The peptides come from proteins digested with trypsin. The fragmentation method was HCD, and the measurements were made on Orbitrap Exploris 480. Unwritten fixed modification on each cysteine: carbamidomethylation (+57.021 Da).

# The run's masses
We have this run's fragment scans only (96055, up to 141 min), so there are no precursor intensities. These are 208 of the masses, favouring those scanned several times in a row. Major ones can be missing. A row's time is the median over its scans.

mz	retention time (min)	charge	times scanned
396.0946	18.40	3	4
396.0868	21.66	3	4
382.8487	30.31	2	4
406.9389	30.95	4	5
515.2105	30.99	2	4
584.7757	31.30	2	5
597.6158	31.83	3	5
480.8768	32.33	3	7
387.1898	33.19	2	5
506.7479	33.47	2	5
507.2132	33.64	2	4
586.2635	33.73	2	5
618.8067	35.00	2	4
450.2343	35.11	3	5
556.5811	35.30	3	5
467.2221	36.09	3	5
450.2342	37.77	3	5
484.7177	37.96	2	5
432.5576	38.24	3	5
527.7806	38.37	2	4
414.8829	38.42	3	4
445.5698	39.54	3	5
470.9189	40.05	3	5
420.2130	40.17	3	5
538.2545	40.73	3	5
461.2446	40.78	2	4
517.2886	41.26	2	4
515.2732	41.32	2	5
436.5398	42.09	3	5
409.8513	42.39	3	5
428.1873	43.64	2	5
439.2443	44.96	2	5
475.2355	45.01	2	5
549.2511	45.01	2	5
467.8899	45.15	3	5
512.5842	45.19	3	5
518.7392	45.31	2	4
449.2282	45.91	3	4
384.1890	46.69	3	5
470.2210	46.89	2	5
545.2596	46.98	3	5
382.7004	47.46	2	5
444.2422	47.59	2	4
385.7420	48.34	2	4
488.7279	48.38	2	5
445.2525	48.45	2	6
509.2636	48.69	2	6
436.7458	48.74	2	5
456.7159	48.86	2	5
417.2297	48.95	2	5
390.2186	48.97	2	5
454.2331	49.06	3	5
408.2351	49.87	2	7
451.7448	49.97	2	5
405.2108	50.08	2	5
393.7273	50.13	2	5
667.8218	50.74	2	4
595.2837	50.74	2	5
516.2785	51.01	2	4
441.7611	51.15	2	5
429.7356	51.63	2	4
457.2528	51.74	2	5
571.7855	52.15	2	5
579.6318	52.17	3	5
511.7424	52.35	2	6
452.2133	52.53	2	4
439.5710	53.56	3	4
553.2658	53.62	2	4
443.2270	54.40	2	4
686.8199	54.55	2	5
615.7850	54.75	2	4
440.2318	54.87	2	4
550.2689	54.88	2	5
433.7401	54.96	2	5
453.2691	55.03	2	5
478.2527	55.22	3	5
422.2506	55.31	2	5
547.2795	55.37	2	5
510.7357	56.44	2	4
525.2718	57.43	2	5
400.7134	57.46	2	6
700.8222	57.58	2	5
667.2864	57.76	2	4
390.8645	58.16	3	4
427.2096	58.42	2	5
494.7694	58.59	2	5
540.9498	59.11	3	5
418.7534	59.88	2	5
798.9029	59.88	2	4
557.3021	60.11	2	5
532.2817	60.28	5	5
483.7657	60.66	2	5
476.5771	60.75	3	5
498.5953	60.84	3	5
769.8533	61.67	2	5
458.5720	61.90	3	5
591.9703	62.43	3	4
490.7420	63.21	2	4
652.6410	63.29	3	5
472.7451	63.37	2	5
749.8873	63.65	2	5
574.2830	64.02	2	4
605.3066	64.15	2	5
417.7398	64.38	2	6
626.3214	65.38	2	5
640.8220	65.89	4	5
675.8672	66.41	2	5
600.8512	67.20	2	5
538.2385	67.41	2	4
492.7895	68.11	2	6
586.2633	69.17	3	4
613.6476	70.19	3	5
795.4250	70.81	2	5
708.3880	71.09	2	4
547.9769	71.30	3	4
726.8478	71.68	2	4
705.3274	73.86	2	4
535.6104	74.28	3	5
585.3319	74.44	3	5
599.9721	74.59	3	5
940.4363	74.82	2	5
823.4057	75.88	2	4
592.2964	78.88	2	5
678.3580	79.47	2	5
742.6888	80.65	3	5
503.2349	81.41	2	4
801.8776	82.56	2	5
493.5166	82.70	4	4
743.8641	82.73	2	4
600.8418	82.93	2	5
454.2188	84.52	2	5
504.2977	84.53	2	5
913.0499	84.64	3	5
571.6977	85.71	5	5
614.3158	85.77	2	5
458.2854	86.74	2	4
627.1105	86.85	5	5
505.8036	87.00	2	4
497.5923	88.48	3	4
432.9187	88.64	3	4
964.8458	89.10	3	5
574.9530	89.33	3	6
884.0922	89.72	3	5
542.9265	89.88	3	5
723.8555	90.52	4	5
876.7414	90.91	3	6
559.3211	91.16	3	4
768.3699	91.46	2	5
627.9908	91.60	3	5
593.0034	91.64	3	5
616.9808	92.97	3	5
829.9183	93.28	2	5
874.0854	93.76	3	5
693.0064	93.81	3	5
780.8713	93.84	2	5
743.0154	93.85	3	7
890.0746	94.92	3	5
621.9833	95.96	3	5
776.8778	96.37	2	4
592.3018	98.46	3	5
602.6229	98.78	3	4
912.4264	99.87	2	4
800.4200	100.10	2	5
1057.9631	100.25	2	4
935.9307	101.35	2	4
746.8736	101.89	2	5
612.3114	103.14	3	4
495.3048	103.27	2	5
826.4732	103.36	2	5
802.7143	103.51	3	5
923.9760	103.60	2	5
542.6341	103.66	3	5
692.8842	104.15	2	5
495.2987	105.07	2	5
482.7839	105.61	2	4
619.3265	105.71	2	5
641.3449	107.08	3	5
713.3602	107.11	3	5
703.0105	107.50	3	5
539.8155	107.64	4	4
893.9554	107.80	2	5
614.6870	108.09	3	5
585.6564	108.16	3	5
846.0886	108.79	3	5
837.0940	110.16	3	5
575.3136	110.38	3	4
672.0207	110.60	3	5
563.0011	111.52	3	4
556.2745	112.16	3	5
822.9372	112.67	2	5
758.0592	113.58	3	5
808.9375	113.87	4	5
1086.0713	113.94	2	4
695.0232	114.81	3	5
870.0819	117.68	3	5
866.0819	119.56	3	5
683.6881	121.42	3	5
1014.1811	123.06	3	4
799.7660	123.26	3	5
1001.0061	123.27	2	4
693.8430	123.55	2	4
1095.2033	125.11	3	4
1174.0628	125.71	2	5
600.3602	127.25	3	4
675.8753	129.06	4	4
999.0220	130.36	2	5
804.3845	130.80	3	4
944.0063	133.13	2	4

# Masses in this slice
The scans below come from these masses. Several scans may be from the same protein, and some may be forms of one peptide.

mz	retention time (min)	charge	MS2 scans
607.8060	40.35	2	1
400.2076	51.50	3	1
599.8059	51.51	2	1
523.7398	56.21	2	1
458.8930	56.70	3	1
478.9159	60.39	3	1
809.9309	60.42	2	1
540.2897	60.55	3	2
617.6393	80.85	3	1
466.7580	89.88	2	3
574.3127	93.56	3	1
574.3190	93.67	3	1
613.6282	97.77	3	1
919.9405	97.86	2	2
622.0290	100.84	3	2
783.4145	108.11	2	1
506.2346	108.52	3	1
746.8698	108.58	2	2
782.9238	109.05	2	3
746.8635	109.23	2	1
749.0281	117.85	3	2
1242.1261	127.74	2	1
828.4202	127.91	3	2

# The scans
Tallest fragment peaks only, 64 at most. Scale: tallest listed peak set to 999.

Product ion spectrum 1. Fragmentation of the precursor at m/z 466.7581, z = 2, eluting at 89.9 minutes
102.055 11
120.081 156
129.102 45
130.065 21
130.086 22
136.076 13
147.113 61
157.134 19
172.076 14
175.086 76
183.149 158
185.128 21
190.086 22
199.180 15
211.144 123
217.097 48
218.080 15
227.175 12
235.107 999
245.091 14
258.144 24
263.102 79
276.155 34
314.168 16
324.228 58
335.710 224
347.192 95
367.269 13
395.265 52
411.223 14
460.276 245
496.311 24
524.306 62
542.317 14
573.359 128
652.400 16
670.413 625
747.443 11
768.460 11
Matches:
* DFPILAEK, probability 98%
Source protein: Cysteine desulfurase (sufS1, Q1MG57, Rhizobium johnstonii)
Annotated peaks: imm. E (102.055), imm. F (120.081), y1-H2O (129.102), y1-NH3 (130.086), y1 (147.113), int LA-CO (157.134), int PI-CO (183.149), int LA (185.128), int IL-CO (199.180), int PI (211.144), int IL (227.175), a2 (235.107), b2-H2O (245.091), y2-H2O (258.144), b2 (263.102), y2 (276.155), int LAE (314.168), int PIL (324.228), y6++ (335.710), y3 (347.192), int PILA (395.265), y4 (460.276), int PILAE (524.306), y5 (573.359), y6-H2O (652.400), y6 (670.413)

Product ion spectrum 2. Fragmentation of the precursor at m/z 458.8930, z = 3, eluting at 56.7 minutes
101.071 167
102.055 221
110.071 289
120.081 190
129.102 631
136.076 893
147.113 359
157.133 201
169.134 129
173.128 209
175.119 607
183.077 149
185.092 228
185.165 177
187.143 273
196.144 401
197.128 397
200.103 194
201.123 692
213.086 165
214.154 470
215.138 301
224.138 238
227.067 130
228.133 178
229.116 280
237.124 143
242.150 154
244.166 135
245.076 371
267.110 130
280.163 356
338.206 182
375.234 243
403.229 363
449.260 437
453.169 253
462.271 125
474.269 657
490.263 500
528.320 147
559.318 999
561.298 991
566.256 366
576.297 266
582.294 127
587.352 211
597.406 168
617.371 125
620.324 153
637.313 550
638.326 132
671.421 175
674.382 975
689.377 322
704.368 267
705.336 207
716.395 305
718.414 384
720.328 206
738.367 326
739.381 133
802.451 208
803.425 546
Matches:
* HEADLATYAVER, probability 95%
Source protein: Cysteine desulfurase (sufS1, Q1MG57, Rhizobium johnstonii)
Annotated peaks: imm. E (102.055), imm. H (110.071), imm. Y (136.076), y1 (175.119), b2 (267.110), y3 (403.229), b4 (453.169), y4 (474.269), b5 (566.256), b7-H2O (720.328), y6 (738.367)
Probable co-eluting peptide: QIIADVTR, 2+, precursor 458.27. Ions: b2 (242.150), y3 (375.234), y4 (490.263), y5 (561.298), y6 (674.382)

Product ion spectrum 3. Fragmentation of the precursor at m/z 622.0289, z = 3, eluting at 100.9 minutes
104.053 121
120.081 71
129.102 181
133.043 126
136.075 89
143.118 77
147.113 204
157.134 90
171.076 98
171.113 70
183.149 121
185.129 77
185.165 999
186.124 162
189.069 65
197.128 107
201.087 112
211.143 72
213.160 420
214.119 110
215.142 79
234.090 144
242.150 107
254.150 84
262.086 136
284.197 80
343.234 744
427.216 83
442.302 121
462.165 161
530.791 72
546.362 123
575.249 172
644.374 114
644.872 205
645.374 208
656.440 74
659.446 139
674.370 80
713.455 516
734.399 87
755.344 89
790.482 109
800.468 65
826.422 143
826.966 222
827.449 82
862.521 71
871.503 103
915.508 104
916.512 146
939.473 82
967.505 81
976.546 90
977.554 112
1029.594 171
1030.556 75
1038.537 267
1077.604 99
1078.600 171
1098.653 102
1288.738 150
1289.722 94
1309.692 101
Matches:
* LVAITHMSNALGTIVPVK, probability 99%
Source protein: Cysteine desulfurase (sufS1, Q1MG57, Rhizobium johnstonii)
Annotated peaks: imm. M (104.053), y1-H2O (129.102), int VA-CO (143.118), y1 (147.113), int AI-CO (157.134), int VA (171.113), int AI (185.129), a2 (185.165), int VP (197.128), b2 (213.160), int ALG (242.150), b3 (284.197), y3 (343.234), y4 (442.302), y6 (656.440), y7 (713.455), y14++ (734.399), b9 (967.505), b10 (1038.537), y11 (1098.653), b13 (1309.692)
Probable co-eluting peptide: CTAEIPLTDAMIASLKK, 3+, precursor 621.33. Ions: b2 (262.086), b4 (462.165), y5 (546.362), b5 (575.249), y6 (659.446), y7 (790.482), y9 (976.546)

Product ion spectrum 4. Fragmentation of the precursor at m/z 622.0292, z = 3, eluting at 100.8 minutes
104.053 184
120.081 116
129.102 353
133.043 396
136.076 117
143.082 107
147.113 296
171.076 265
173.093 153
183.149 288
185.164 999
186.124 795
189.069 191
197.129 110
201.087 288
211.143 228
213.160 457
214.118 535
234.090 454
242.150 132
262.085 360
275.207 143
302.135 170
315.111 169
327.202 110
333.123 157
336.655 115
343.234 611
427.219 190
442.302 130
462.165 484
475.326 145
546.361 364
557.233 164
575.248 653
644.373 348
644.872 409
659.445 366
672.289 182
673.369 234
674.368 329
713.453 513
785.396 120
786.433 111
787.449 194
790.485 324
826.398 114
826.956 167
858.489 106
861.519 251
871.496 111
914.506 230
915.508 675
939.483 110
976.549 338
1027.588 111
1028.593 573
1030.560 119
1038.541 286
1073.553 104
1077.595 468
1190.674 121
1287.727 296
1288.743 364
The same precursor as scan 3 and at about the same time. Shared peaks include that scan's b2, b10, y1, y3, y4 and y7.
Matches:
* LVAITHMSNALGTIVPVK, probability 90%
Source protein: Cysteine desulfurase (sufS1, Q1MG57, Rhizobium johnstonii)
Annotated peaks: imm. M (104.053), y1-H2O (129.102), y1 (147.113), a2 (185.164), b2 (213.160), y3 (343.234), y4 (442.302), y7 (713.453), b10 (1038.541)
Probable co-eluting peptide: CTAEIPLTDAMIASLKK, 3+, precursor 621.33. Ions: b2 (262.085), y2 (275.207), b3 (333.123), b4 (462.165), y4 (475.326), y5 (546.361), b5 (575.248), y6 (659.445), y7 (790.485), y8 (861.519), y9 (976.549), y10 (1077.595), y11 (1190.674), y12 (1287.727)

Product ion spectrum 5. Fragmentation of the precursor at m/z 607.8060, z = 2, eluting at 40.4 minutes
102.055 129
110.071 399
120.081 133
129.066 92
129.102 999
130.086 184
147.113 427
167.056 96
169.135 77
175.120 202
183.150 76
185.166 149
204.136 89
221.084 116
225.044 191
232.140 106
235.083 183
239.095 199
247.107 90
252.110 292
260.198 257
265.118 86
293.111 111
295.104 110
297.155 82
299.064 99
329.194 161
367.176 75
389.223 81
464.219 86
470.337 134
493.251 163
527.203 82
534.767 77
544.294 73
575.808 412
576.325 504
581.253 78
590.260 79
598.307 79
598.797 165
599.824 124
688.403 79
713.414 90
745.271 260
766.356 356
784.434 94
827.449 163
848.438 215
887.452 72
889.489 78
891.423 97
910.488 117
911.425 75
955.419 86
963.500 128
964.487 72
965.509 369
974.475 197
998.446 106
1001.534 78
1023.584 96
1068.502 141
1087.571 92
Matches:
* AGTHCAM(ox)PLLK, probability 99%
Source protein: Cysteine desulfurase (sufS1, Q1MG57, Rhizobium johnstonii)
Annotated peaks: imm. H (110.071), b2 (129.066), y1-H2O (129.102), y1-NH3 (130.086), y1 (147.113), y2 (260.198), b4 (367.176), y4 (470.337), y8++ (493.251), b5 (527.203), y9-H2O++ (534.767), p-CH4SO++ (575.808), p-H2O++ (598.797), y6 (688.403), b7 (745.271), y7 (848.438), b9 (955.419), b10 (1068.502)

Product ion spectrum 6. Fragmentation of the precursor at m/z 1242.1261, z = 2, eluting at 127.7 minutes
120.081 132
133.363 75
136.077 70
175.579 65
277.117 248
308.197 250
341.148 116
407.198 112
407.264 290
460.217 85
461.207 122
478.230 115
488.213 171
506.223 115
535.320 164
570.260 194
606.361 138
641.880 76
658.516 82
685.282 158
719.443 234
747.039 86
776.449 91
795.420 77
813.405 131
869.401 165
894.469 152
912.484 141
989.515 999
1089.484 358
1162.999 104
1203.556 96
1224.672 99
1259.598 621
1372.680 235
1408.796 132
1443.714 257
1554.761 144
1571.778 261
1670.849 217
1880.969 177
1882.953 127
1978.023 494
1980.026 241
Matches:
* FEAGTPPIVQAIGLGYALDYMEK, probability 99%
Source protein: Cysteine desulfurase (sufS1, Q1MG57, Rhizobium johnstonii)
Annotated peaks: imm. F (120.081), imm. Y (136.077), b2 (277.117), int PPI (308.197), y3 (407.198), int PPIV (407.264), a5 (478.230), b5-H2O (488.213), b5 (506.223), int PPIVQ (535.320), y4 (570.260), int PPIVQA (606.361), y5 (685.282), b8 (813.405), y7 (869.401), b9-H2O (894.469), b9 (912.484), y18++ (989.515), y9 (1089.484), b12 (1224.672), y11 (1259.598), y12 (1372.680), y13 (1443.714), y14-NH3 (1554.761), y14 (1571.778), y15 (1670.849), y17 (1880.969), y18 (1978.023)

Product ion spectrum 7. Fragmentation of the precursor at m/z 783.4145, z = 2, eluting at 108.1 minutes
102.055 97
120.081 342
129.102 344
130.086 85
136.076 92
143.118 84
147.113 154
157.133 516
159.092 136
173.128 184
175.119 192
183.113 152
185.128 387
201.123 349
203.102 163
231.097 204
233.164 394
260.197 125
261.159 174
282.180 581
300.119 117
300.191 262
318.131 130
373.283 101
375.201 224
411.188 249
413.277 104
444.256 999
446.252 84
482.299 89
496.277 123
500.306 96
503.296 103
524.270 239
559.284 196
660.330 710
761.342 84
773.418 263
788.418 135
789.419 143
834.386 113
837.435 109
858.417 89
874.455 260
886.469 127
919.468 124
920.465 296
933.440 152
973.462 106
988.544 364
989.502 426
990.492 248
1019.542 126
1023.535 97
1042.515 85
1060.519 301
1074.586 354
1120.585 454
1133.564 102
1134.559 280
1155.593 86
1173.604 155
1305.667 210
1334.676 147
Matches:
* FLNAPSVDDIVFTK, probability 85%
Source protein: Cysteine desulfurase (sufS1, Q1MG57, Rhizobium johnstonii) (or a close relative)
Annotated peaks: imm. F (120.081), y1-H2O (129.102), y1-NH3 (130.086), y1 (147.113), a2 (233.164), b2 (261.159), b3 (375.201), y7 (837.435), y8-NH3 (919.468), y9 (1023.535), y10 (1120.585), y11-H2O (1173.604), y12 (1305.667)
Probable co-eluting peptide: VTVISPGTTTSELADTITDPTAR, 3+, precursor 782.74. Ions: y1 (175.119), b2 (201.123), b3 (300.191), b4 (413.277), y4 (444.256), b5 (500.306), y5 (559.284), y6 (660.330), y7 (773.418)

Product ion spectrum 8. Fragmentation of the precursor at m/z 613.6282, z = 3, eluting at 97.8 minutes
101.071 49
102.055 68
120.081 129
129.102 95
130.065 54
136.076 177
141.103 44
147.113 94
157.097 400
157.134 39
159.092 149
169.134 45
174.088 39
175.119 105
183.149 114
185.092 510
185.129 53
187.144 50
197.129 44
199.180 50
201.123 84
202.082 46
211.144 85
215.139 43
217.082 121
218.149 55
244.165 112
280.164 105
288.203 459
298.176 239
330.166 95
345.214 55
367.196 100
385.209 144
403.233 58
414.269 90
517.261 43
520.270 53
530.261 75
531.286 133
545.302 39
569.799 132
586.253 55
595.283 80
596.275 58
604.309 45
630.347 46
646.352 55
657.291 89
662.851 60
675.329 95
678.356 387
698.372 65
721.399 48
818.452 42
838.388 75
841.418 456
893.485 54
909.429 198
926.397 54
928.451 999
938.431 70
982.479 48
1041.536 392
Matches:
* NSTEAINTVAYGWGMPK, probability 90%
Source protein: Cysteine desulfurase (sufS1, Q1MG57, Rhizobium johnstonii)
Annotated peaks: imm. E (102.055), y1-H2O (129.102), imm. Y (136.076), y1 (147.113), imm. W (159.092), a2 (174.088), b2 (202.082), y2 (244.165), y6 (675.329), y7 (838.388), y8 (909.429)
Probable co-eluting peptide: SPLSYFQDLR, 2+, precursor 613.31. Ions: y1 (175.119), b2 (185.092), y2 (288.203), b3 (298.176), b4 (385.209), y3 (403.233), y4 (531.286), y5 (678.356), y6 (841.418), y7 (928.451), y8 (1041.536)

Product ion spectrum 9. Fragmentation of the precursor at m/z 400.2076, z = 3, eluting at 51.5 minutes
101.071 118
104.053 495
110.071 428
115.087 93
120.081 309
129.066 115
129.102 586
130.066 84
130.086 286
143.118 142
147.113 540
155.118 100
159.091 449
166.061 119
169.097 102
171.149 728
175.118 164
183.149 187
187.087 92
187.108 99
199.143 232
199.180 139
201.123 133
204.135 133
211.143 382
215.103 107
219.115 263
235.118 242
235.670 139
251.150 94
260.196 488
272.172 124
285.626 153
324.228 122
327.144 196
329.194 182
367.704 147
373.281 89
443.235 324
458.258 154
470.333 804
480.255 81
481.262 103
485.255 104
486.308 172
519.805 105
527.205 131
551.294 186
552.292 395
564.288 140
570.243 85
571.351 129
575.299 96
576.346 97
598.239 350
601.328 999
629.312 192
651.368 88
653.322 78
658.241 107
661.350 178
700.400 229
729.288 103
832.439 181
Against scan 5, the neutral mass is about 16.00 Da lighter. Recurring here: scan 5's b2, b5, y1, y2 and y4. Moved by the same mass, divided by the ion's charge: that scan's y7 to 832.439, y8++ to 485.255.
Matches:
* AGTHCAMPLLK, probability 99%
Source protein: Cysteine desulfurase (sufS1, Q1MG57, Rhizobium johnstonii)
Annotated peaks: a2 (101.071), imm. M (104.053), imm. H (110.071), b2 (129.066), y1-H2O (129.102), y1-NH3 (130.086), y1 (147.113), y4++ (235.670), y2 (260.196), int PLL (324.228), y3 (373.281), y4 (470.333), y8++ (485.255), b5 (527.205), y10++ (564.288), a6 (570.243), b6 (598.239), y7 (832.439)
Probable co-eluting peptide: KTEVIWNGPR, 3+, precursor 400.56. Ions: y1 (175.118), y2 (272.172), y3 (329.194), y4 (443.235), b4 (458.258), y5 (629.312)

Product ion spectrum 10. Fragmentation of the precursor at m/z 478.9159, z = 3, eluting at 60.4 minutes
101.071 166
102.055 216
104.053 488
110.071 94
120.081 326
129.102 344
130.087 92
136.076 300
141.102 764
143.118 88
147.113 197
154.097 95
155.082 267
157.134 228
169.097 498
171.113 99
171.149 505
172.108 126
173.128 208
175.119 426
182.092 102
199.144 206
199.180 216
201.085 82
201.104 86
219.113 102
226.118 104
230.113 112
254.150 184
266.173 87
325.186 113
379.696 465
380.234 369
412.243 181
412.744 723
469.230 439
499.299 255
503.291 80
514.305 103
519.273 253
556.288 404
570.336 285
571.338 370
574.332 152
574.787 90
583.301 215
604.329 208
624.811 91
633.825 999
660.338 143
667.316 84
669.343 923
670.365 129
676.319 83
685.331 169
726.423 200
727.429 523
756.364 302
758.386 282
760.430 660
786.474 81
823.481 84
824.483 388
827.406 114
Matches:
* PATQYDVESIRR, probability 99%
Source protein: Cysteine desulfurase (sufS1, Q1MG57, Rhizobium johnstonii)
Annotated peaks: imm. Q (101.071), imm. E (102.055), imm. Y (136.076), a2 (141.102), b2 (169.097), y1 (175.119), y4++ (266.173), y4-NH3 (514.305), y8++ (519.273), y9-NH3++ (574.787), y9++ (583.301), y10++ (633.825), y11-H2O++ (660.338), y11++ (669.343)

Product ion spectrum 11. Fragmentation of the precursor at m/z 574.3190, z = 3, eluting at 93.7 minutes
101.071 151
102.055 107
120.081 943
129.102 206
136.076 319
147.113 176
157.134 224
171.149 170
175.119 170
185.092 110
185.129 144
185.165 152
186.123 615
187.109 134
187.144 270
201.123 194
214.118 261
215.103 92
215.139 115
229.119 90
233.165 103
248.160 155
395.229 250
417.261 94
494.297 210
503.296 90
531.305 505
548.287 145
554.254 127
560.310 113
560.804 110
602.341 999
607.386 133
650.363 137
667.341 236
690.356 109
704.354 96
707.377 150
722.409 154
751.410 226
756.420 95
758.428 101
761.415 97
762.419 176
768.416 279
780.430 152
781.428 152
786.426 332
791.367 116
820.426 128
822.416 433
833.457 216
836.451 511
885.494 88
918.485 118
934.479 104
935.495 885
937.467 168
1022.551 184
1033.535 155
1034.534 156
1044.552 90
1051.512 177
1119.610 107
Matches:
* RFLNAPSVNDIVFTK, probability 99%
Source protein: Cysteine desulfurase (sufS1, Q1MG57, Rhizobium johnstonii)
Annotated peaks: imm. F (120.081), y1-H2O (129.102), y1 (147.113), y2 (248.160), y3 (395.229), b3 (417.261), y4 (494.297), b4 (531.305), y10++ (560.310), b5 (602.341), y5 (607.386), y6 (722.409), a7 (758.428), b7-H2O (768.416), b7 (786.426), y7 (836.451), b8 (885.494), y8-NH3 (918.485), y9 (1022.551), y10 (1119.610)

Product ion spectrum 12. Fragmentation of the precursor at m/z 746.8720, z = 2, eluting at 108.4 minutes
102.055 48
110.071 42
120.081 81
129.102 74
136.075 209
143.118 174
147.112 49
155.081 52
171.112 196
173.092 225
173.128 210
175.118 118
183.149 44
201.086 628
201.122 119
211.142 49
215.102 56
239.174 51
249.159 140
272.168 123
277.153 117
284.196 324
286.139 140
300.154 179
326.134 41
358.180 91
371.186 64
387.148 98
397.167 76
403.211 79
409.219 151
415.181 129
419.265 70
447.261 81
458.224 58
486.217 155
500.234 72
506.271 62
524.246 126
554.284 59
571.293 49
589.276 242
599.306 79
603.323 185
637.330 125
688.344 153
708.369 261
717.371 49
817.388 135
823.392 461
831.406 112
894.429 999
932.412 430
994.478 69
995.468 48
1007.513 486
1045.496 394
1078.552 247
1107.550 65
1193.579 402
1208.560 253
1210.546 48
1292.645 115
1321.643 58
Matches:
* AEVDALADALDYAR, probability 99%
Source protein: Cysteine desulfurase (sufS1, Q1MG57, Rhizobium johnstonii)
Annotated peaks: imm. E (102.055), imm. Y (136.075), a2 (173.092), y1 (175.118), b2 (201.086), int VD (215.102), int VDA (286.139), b3 (300.154), b4-H2O (397.167), y3 (409.219), b4 (415.181), a5 (458.224), b5 (486.217), y4 (524.246), b6 (599.306), y5 (637.330), y6 (708.369), y7 (823.392), y8 (894.429), y9 (1007.513), y10 (1078.552), y11 (1193.579), y12 (1292.645)
Probable co-eluting peptide: TVAEATSLPIM(ox)LYNNPPAYR, 3+, precursor 746.38. Ions: b2 (201.122), y4 (506.271), y5 (603.323), y6 (717.371), y7 (831.406), y8 (994.478), y9 (1107.550)

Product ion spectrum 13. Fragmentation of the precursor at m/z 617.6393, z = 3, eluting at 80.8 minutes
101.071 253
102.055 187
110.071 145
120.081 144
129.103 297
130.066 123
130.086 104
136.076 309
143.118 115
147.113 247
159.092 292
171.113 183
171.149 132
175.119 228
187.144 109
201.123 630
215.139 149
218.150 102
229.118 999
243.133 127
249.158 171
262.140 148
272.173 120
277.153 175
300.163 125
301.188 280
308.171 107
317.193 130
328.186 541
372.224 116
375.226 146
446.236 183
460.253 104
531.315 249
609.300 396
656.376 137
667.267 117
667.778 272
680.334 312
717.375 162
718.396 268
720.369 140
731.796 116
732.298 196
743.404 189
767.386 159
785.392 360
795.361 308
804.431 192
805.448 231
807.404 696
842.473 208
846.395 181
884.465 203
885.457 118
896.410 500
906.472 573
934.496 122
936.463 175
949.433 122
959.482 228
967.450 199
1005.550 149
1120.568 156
Matches:
* GLHYLSNVATDAYEAAR, probability 99%
Source protein: Cysteine desulfurase (sufS1, Q1MG57, Rhizobium johnstonii)
Annotated peaks: imm. E (102.055), imm. H (110.071), imm. Y (136.076), a2 (143.118), b2 (171.113), y1 (175.119), y3-NH3 (300.163), b3 (308.171), y3 (317.193), y4 (446.236), y5 (609.300), y6 (680.334), b7-H2O (767.386), b7 (785.392), y7 (795.361), b8 (884.465), y8 (896.410), y9-H2O (949.433), y9 (967.450)
Probable co-eluting peptide: DLVVSM(ox)LNQAK, 2+, precursor 617.33. Ions: y1 (147.113), y2 (218.150), b2 (229.118), b3 (328.186), y4 (460.253), y6 (720.369), y7 (807.404), y8 (906.472)

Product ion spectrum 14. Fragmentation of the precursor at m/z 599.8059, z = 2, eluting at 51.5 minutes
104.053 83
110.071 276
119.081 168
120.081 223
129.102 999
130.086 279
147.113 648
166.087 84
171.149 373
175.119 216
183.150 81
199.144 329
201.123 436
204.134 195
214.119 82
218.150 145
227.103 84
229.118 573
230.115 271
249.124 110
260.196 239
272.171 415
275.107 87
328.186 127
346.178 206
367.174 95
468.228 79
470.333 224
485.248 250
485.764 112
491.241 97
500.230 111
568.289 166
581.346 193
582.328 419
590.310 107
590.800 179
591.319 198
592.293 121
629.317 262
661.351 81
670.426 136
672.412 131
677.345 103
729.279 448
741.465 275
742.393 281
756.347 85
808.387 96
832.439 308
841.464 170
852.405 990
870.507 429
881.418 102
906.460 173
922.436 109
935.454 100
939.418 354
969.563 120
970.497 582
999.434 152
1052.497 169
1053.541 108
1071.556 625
The same neutral mass as scan 9, at another charge and at about the same time. The peaks in common include that scan's y1, y2, y4, y7 and y8++.
Matches:
* AGTHCAMPLLK, probability 99%
Source protein: Cysteine desulfurase (sufS1, Q1MG57, Rhizobium johnstonii)
Annotated peaks: imm. M (104.053), imm. H (110.071), y1-H2O (129.102), y1-NH3 (130.086), y1 (147.113), b3 (230.115), y2 (260.196), b4 (367.174), y4 (470.333), y8++ (485.248), p-H2O++ (590.800), y6 (672.412), b7 (729.279), y7 (832.439), b9 (939.418), b10 (1052.497)
Probable co-eluting peptide: KTEVIWNGPR, 2+, precursor 600.33. Ions: y1 (175.119), y2 (272.171), y5 (629.317), y6 (742.393), y7 (841.464), y9 (1071.556)

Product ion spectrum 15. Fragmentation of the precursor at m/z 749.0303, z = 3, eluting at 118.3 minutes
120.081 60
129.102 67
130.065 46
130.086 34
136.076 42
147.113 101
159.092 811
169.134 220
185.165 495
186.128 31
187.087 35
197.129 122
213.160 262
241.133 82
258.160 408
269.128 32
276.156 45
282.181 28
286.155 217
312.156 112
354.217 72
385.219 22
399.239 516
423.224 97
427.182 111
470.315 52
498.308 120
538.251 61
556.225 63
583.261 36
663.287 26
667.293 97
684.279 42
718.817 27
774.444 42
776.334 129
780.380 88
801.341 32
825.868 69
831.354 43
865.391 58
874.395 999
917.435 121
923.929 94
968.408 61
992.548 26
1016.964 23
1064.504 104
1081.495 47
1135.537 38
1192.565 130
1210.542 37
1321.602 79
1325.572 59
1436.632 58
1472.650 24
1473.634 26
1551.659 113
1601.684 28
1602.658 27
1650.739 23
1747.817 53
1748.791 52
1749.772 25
Matches:
* LVWVPVDDEGAFHIEDFEK, probability 99%
Source protein: Cysteine desulfurase (sufS1, Q1MG57, Rhizobium johnstonii)
Annotated peaks: imm. F (120.081), y1-H2O (129.102), y1-NH3 (130.086), y1 (147.113), imm. W (159.092), int VP-CO (169.134), a2 (185.165), int VP (197.129), b2 (213.160), int VW-CO (258.160), y2 (276.156), int VW (286.155), int PVD (312.156), b3 (399.239), y3 (423.224), int PVDD (427.182), a4 (470.315), b4 (498.308), y4 (538.251), int PVDDE (556.225), y5 (667.293), y12++ (718.817), y13++ (776.334), y6 (780.380), y14++ (825.868), y15-H2O++ (865.391), y15++ (874.395), y7 (917.435), y16++ (923.929), y17++ (1016.964), y8 (1064.504), y9 (1135.537), y10 (1192.565), y11 (1321.602), y12 (1436.632), y13 (1551.659), y14 (1650.739)

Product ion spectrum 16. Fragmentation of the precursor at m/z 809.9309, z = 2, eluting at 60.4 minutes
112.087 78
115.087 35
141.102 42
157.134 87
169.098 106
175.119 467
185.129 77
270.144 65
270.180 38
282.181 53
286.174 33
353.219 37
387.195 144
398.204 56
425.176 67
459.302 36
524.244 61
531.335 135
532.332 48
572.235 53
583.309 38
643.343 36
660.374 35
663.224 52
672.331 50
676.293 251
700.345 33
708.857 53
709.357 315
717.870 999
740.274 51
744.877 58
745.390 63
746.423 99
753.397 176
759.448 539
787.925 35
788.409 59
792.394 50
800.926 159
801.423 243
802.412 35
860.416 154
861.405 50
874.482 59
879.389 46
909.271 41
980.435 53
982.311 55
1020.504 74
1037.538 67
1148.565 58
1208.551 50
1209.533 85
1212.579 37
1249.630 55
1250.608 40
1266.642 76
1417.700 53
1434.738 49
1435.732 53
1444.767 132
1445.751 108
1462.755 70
Against scan 10, the neutral mass is about 184.12 Da heavier. Recurring here: that scan's y1 and y9++. Moved by the same mass: that scan's b2 to 353.219 (b4 here).
Matches:
* IAPATQYDVESIRR, probability 99%
Source protein: Cysteine desulfurase (sufS1, Q1MG57, Rhizobium johnstonii)
Annotated peaks: imm. R-NH3 (112.087), int AP-CO (141.102), a2 (157.134), int AP (169.098), y1 (175.119), b2 (185.129), int PAT (270.144), b3 (282.181), b4 (353.219), int PATQ (398.204), y4 (531.335), y9++ (583.309), y5 (660.374), int PATQYD (676.293), y12-H2O++ (708.857), y12-NH3++ (709.357), y12++ (717.870), y13-NH3++ (744.877), b7 (745.390), y13++ (753.397), y6 (759.448), p-H2O++ (800.926), p-NH3++ (801.423), b8 (860.416), y7 (874.482), y8-NH3 (1020.504), y8 (1037.538), y9-NH3 (1148.565), y10-NH3 (1249.630), y10 (1266.642), y12-NH3 (1417.700), y12 (1434.738), y12 M+1 (1435.732)

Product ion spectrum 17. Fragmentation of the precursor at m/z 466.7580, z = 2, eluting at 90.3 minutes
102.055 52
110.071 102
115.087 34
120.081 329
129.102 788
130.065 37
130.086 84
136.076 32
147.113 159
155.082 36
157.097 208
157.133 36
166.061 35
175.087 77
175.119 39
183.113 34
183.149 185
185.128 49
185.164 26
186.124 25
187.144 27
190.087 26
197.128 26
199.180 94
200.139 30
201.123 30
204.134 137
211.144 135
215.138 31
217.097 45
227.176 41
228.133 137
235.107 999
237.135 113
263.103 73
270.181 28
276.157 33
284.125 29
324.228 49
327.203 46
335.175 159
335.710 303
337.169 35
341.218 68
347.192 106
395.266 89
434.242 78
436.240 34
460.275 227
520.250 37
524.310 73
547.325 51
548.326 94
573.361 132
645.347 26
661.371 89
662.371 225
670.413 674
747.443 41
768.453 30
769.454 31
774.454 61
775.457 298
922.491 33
Same precursor as scan 1 and at about the same time. Shared peaks include scan 1's b2, y1, y2, y3, y4, y5, y6 and y6++.
Matches:
* DFPILAEK, probability 98%
Source protein: Cysteine desulfurase (sufS1, Q1MG57, Rhizobium johnstonii)
Annotated peaks: imm. E (102.055), imm. F (120.081), y1-H2O (129.102), y1-NH3 (130.086), y1 (147.113), int LA-CO (157.133), int PI-CO (183.149), int LA (185.128), int IL-CO (199.180), int PI (211.144), int IL (227.176), a2 (235.107), b2 (263.103), y2 (276.157), int PIL (324.228), y6++ (335.710), y3 (347.192), int PILA (395.266), y4 (460.275), int PILAE (524.310), y5 (573.361), y6 (670.413)
Probable co-eluting peptide: GVLNLVMGK, 2+, precursor 465.77. Ions: b2 (157.097), y2 (204.134), b3 (270.181), y3 (335.175), y4 (434.242), y5 (547.325), y6 (661.371), y7 (774.454)

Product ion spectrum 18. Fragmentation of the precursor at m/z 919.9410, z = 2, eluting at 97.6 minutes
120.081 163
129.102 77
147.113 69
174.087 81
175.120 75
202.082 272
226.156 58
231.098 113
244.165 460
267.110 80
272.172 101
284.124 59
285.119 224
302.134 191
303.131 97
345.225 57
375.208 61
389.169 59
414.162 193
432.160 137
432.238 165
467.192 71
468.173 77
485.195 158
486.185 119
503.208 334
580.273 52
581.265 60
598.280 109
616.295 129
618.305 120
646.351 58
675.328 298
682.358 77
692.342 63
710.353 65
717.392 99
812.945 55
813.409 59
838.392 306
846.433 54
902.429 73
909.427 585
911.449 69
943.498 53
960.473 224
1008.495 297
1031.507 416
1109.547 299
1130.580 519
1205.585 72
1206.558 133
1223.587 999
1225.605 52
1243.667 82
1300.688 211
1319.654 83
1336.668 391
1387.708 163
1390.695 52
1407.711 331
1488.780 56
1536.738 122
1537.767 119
Same neutral mass as scan 8, at another charge and at about the same time. The peaks in common include that scan's b2, y1, y2, y6, y7 and y8.
Matches:
* NSTEAINTVAYGWGMPK, probability 99%
Source protein: Cysteine desulfurase (sufS1, Q1MG57, Rhizobium johnstonii)
Annotated peaks: y1-H2O (129.102), y1 (147.113), a2 (174.087), b2 (202.082), y2-H2O (226.156), int TE (231.098), y2 (244.165), int TEA-H2O (284.124), b3-H2O (285.119), int TEA (302.134), b3 (303.131), y3 (375.208), int STEA (389.169), b4-H2O (414.162), b5-H2O (485.195), b5-NH3 (486.185), b5 (503.208), b6-H2O (598.280), b6 (616.295), y5 (618.305), y6 (675.328), y7 (838.392), y8 (909.427), y9 (1008.495), y10 (1109.547), y11-H2O (1205.585), y11-NH3 (1206.558), y11 (1223.587), y12-NH3 (1319.654), y12 (1336.668), y13-NH3 (1390.695), y13 (1407.711), y14 (1536.738)

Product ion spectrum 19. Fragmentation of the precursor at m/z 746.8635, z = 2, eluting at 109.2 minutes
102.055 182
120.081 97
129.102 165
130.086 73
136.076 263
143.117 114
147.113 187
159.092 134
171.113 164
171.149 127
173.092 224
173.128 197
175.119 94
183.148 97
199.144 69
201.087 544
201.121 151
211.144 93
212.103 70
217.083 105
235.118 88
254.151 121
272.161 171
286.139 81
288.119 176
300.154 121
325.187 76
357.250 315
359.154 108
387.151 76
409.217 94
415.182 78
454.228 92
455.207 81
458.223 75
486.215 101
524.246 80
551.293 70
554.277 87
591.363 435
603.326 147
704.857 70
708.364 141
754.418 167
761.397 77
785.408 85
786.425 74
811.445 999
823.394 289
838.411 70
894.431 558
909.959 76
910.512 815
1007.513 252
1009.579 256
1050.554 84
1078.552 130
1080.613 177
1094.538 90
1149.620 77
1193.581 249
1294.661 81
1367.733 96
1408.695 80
The same precursor as scan 12. Recurring here: scan 12's y3, y4, y6, y7, y8, y9, y10 and y11.
Matches:
* AEVDALADALDYAR, probability 99%
Source protein: Cysteine desulfurase (sufS1, Q1MG57, Rhizobium johnstonii)
Annotated peaks: imm. E (102.055), imm. Y (136.076), a2 (173.092), y1 (175.119), b2 (201.087), a3 (272.161), int VDA (286.139), b3 (300.154), y3 (409.217), b4 (415.182), a5 (458.223), b5 (486.215), y4 (524.246), y6 (708.364), y7 (823.394), y8 (894.431), y9 (1007.513), y10 (1078.552), y11 (1193.581)
Probable co-eluting peptide: LGTAEVESALVSHNLVSEAAVVGYPHPIK, 4+, precursor 747.65. Ions: y1 (147.113), b2 (171.113), y3 (357.250), y5 (591.363), y7 (811.445), y8 (910.512), y9 (1009.579), y10 (1080.613), b13 (1294.661), y13 (1367.733)

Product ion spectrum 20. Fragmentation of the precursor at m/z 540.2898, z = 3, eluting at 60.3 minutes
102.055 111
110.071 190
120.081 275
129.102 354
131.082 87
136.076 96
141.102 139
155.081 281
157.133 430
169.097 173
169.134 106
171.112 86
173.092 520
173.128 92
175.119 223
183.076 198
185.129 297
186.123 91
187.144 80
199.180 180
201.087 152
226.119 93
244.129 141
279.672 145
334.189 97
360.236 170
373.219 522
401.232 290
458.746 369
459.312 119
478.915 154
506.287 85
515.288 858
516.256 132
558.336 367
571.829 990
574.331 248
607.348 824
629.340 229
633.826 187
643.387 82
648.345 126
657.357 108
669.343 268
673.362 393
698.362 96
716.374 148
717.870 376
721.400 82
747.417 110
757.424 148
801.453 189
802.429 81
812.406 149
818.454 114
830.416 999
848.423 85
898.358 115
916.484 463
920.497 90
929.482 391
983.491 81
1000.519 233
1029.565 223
The same neutral mass as scan 16, at another charge and at about the same time. The peaks in common include scan 16's b2, y1 and y12++.
Matches:
* IAPATQYDVESIRR, probability 90%
Source protein: Cysteine desulfurase (sufS1, Q1MG57, Rhizobium johnstonii)
Annotated peaks: imm. E (102.055), imm. Y (136.076), a2 (157.133), y1 (175.119), b2 (185.129), y12+++ (478.915), y10++ (633.826), y11++ (669.343), y12++ (717.870)
Probable co-eluting peptide: EAPVHLSNVAIIDKDGKPTR, 4+, precursor 540.80. Ions: b2 (201.087), y3 (373.219), y5 (558.336), y6 (673.362), y7 (801.453), b8 (848.423), y8 (916.484), y9 (1029.565)

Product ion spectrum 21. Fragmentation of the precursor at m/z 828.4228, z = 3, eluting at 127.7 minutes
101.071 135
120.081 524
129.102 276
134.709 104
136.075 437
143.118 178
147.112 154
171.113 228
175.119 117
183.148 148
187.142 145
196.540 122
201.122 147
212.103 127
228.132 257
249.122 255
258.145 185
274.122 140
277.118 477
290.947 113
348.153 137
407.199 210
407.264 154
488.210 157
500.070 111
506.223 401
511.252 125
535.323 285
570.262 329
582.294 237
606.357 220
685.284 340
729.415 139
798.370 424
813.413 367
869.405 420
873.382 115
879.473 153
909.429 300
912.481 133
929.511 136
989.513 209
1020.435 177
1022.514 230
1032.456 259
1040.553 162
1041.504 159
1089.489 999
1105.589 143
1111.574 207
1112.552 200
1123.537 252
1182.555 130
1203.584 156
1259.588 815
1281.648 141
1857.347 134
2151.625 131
Same neutral mass as scan 6, in a different charge state and at about the same time. The peaks in common include that scan's b9, y3, y4, y5, y7, y9, y11 and y18++.
Matches:
* FEAGTPPIVQAIGLGYALDYMEK, probability 99%
Source protein: Cysteine desulfurase (sufS1, Q1MG57, Rhizobium johnstonii)
Annotated peaks: imm. Q (101.071), imm. F (120.081), y1-H2O (129.102), imm. Y (136.075), int IG-CO (143.118), y1 (147.112), int IG (171.113), int VQ (228.132), a2 (249.122), y2-H2O (258.145), b2 (277.118), b3 (348.153), y3 (407.199), int PPIV (407.264), b5-H2O (488.210), b5 (506.223), int PPIVQ (535.323), y4 (570.262), int PPIVQA (606.357), y5 (685.284), y6 (798.370), b8 (813.413), y7 (869.405), b9 (912.481), y18++ (989.513), b10-H2O (1022.514), y8 (1032.456), y9 (1089.489), b11 (1111.574), y11 (1259.588)

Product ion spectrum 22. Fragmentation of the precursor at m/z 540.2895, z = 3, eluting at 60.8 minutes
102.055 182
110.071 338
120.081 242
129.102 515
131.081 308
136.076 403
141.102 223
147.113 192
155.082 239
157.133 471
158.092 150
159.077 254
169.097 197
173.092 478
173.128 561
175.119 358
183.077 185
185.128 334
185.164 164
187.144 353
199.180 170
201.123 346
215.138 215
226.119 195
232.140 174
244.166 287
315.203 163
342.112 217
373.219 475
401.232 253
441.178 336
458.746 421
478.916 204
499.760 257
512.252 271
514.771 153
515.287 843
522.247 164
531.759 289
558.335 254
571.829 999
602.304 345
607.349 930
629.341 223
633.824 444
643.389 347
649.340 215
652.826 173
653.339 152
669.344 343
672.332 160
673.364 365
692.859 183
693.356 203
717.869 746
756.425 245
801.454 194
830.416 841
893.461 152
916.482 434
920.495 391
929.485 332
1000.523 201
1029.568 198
Same neutral mass as scan 16, in a different charge state and at about the same time. The peaks in common include scan 16's b2, y1 and y12++.
Matches:
* IAPATQYDVESIRR, probability 90%
Source protein: Cysteine desulfurase (sufS1, Q1MG57, Rhizobium johnstonii)
Annotated peaks: imm. E (102.055), imm. Y (136.076), a2 (157.133), y1-NH3 (158.092), y1 (175.119), b2 (185.128), y12+++ (478.916), y10++ (633.824), y11++ (669.344), y12++ (717.869)
Probable co-eluting peptide: EAPVHLSNVAIIDKDGKPTR, 4+, precursor 540.80. Ions: y3 (373.219), y5 (558.335), y6 (673.364), y7 (801.454), y8 (916.482), y9 (1029.568)

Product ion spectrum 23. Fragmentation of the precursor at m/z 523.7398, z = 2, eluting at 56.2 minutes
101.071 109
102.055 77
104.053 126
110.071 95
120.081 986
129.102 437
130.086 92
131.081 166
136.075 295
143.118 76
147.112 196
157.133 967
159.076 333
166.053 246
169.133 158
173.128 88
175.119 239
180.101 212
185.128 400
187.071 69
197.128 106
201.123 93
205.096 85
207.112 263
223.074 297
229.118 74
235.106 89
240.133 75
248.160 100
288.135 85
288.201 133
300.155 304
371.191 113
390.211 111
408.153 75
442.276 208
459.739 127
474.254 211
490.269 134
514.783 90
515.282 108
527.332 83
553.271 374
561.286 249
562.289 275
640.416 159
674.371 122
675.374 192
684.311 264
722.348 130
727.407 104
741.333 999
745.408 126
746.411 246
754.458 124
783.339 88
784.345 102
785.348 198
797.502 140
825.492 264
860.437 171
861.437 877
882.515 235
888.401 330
Matches:
* ASFGMYNTR, probability 99%
Source protein: Cysteine desulfurase (sufS1, Q1MG57, Rhizobium johnstonii)
Annotated peaks: imm. M (104.053), imm. F (120.081), a2 (131.081), imm. Y (136.075), b2 (159.076), y1 (175.119), b3-H2O (288.135), y3 (390.211), y4 (553.271), y5 (684.311), y6 (741.333), y7 (888.401)
Probable co-eluting peptide: ALDAISPETK, 2+, precursor 522.78. Ions: y1 (147.112), b2 (185.128), y2 (248.160), b3 (300.155), b4 (371.191), y4 (474.254), y5 (561.286), y6 (674.371), y7 (745.408), y8 (860.437)

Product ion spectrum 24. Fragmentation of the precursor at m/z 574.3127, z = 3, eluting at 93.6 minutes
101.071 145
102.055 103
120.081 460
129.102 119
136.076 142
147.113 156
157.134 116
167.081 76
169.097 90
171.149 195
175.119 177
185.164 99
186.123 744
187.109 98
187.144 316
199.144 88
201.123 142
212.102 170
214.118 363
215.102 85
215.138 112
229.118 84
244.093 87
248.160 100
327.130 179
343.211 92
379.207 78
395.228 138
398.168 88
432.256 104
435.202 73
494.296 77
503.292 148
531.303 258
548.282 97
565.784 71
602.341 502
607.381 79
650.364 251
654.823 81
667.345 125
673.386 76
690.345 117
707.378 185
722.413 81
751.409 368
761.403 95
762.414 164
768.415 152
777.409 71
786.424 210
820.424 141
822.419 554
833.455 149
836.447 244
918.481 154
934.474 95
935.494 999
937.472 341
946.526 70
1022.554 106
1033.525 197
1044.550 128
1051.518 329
The same precursor as scan 11 and at about the same time. Recurring here: that scan's y1, y2, y3, y4, y5, y6, y7 and y9.
Matches:
* RFLNAPSVNDIVFTK, probability 90%
Source protein: Cysteine desulfurase (sufS1, Q1MG57, Rhizobium johnstonii)
Annotated peaks: imm. F (120.081), y1-H2O (129.102), y1 (147.113), y2 (248.160), y3 (395.228), y4 (494.296), b4 (531.303), b5 (602.341), y5 (607.381), y6 (722.413), b7-H2O (768.415), b7 (786.424), y7 (836.447), y9 (1022.554)

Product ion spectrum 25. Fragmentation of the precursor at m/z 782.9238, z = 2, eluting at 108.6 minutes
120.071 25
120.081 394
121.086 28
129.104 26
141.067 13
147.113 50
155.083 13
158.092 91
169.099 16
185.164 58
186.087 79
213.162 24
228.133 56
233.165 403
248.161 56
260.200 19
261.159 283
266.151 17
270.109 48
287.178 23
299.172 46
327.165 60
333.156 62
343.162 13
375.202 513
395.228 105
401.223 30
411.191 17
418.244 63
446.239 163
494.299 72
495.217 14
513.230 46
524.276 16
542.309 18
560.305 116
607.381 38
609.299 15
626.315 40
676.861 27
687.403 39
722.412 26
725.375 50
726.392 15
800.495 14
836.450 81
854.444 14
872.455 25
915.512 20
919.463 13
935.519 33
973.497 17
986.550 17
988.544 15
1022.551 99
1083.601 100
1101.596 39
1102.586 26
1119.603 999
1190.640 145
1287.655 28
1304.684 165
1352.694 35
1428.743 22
Relative to scan 24, the neutral mass is about 156.08 Da lighter. Recurring here: scan 24's y1, y2, y3, y4, y5, y6, y7 and y9.
Matches:
* FLNAPSVNDIVFTK, probability 99%
Source protein: Cysteine desulfurase (sufS1, Q1MG57, Rhizobium johnstonii)
Annotated peaks: imm. F (120.081), imm. F M+1 (121.086), y1 (147.113), int NA-CO (158.092), int AP (169.099), int NA (186.087), int LN (228.133), a2 (233.165), y2 (248.161), b2 (261.159), int LNA (299.172), int NDI (343.162), b3 (375.202), y3 (395.228), a4 (418.244), b4 (446.239), y4 (494.299), int PSVND (513.230), y10++ (560.305), y5 (607.381), int PSVNDI (626.315), y6 (722.412), y7 (836.450), y8 (935.519), y9 (1022.551), y10-H2O (1101.596), y10-NH3 (1102.586), y10 (1119.603), y11 (1190.640), y12-NH3 (1287.655), y12 (1304.684)

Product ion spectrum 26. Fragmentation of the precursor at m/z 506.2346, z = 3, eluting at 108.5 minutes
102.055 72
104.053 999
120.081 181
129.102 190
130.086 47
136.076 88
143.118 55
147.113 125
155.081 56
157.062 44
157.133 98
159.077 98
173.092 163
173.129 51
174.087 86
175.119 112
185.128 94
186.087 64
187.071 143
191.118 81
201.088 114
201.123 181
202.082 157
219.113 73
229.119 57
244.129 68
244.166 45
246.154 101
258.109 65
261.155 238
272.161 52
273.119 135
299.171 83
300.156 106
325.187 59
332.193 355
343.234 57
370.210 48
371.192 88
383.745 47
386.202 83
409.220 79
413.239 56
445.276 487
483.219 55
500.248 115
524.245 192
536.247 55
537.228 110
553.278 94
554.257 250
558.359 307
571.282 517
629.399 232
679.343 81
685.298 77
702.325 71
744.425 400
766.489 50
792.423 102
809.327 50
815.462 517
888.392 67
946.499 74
Matches:
* AEVDALADALDYAR with an aluminium ion in place of three protons (+23.958 Da); the site is not settled, probability 40%
Source protein: Cysteine desulfurase (sufS1, Q1MG57, Rhizobium johnstonii), if the peptide is right
Annotated peaks: imm. E (102.055), imm. Y (136.076), a2 (173.092), y1 (175.119), b2 (201.088), y2 (246.154), a3 (272.161), b3 (300.156), y3 (409.220), y4 (524.245), b8 (809.327)

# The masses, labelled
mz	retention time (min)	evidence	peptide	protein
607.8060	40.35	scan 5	AGTHCAM(ox)PLLK	sufS1
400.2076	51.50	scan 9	AGTHCAMPLLK	sufS1
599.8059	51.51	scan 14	AGTHCAMPLLK	sufS1
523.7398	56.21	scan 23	ASFGMYNTR	sufS1
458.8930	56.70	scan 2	HEADLATYAVER	sufS1
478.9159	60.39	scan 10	PATQYDVESIRR	sufS1
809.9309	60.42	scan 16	IAPATQYDVESIRR	sufS1
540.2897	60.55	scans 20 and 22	IAPATQYDVESIRR	sufS1
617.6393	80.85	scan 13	GLHYLSNVATDAYEAAR	sufS1
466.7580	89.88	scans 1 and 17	DFPILAEK	sufS1
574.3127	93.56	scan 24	RFLNAPSVNDIVFTK	sufS1
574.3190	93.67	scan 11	RFLNAPSVNDIVFTK	sufS1
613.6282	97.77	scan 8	NSTEAINTVAYGWGMPK	sufS1
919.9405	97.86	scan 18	NSTEAINTVAYGWGMPK	sufS1
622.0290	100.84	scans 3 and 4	LVAITHMSNALGTIVPVK	sufS1
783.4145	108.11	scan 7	FLNAPSVDDIVFTK	sufS1 (or a close relative)
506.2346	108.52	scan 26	AEVDALADALDYAR plus an aluminium ion in place of three protons (+23.958 Da), site not determined (only a guess)	sufS1, if the peptide is right
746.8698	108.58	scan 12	AEVDALADALDYAR	sufS1
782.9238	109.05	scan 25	FLNAPSVNDIVFTK	sufS1
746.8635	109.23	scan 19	AEVDALADALDYAR	sufS1
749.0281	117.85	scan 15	LVWVPVDDEGAFHIEDFEK	sufS1
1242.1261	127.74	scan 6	FEAGTPPIVQAIGLGYALDYMEK	sufS1
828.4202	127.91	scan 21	FEAGTPPIVQAIGLGYALDYMEK	sufS1

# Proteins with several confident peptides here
- Scans 1, 2, 3, 4, 5, 6, 7, 8, 9, 10, 11, 12, 13, 14, 15, 16, 17, 18, 19, 20, 21, 22, 23, 24 and 25: 15 peptides of Cysteine desulfurase (sufS1, Q1MG57, Rhizobium johnstonii). These scans cover residues 4-25, 64-80, 85-116, 148-166, 174-191, 280-302, 311-322, 367-377 and 387-409 of its 413 residues. 1 of the peptides could also come from a close relative. Scan 26 may belong here too.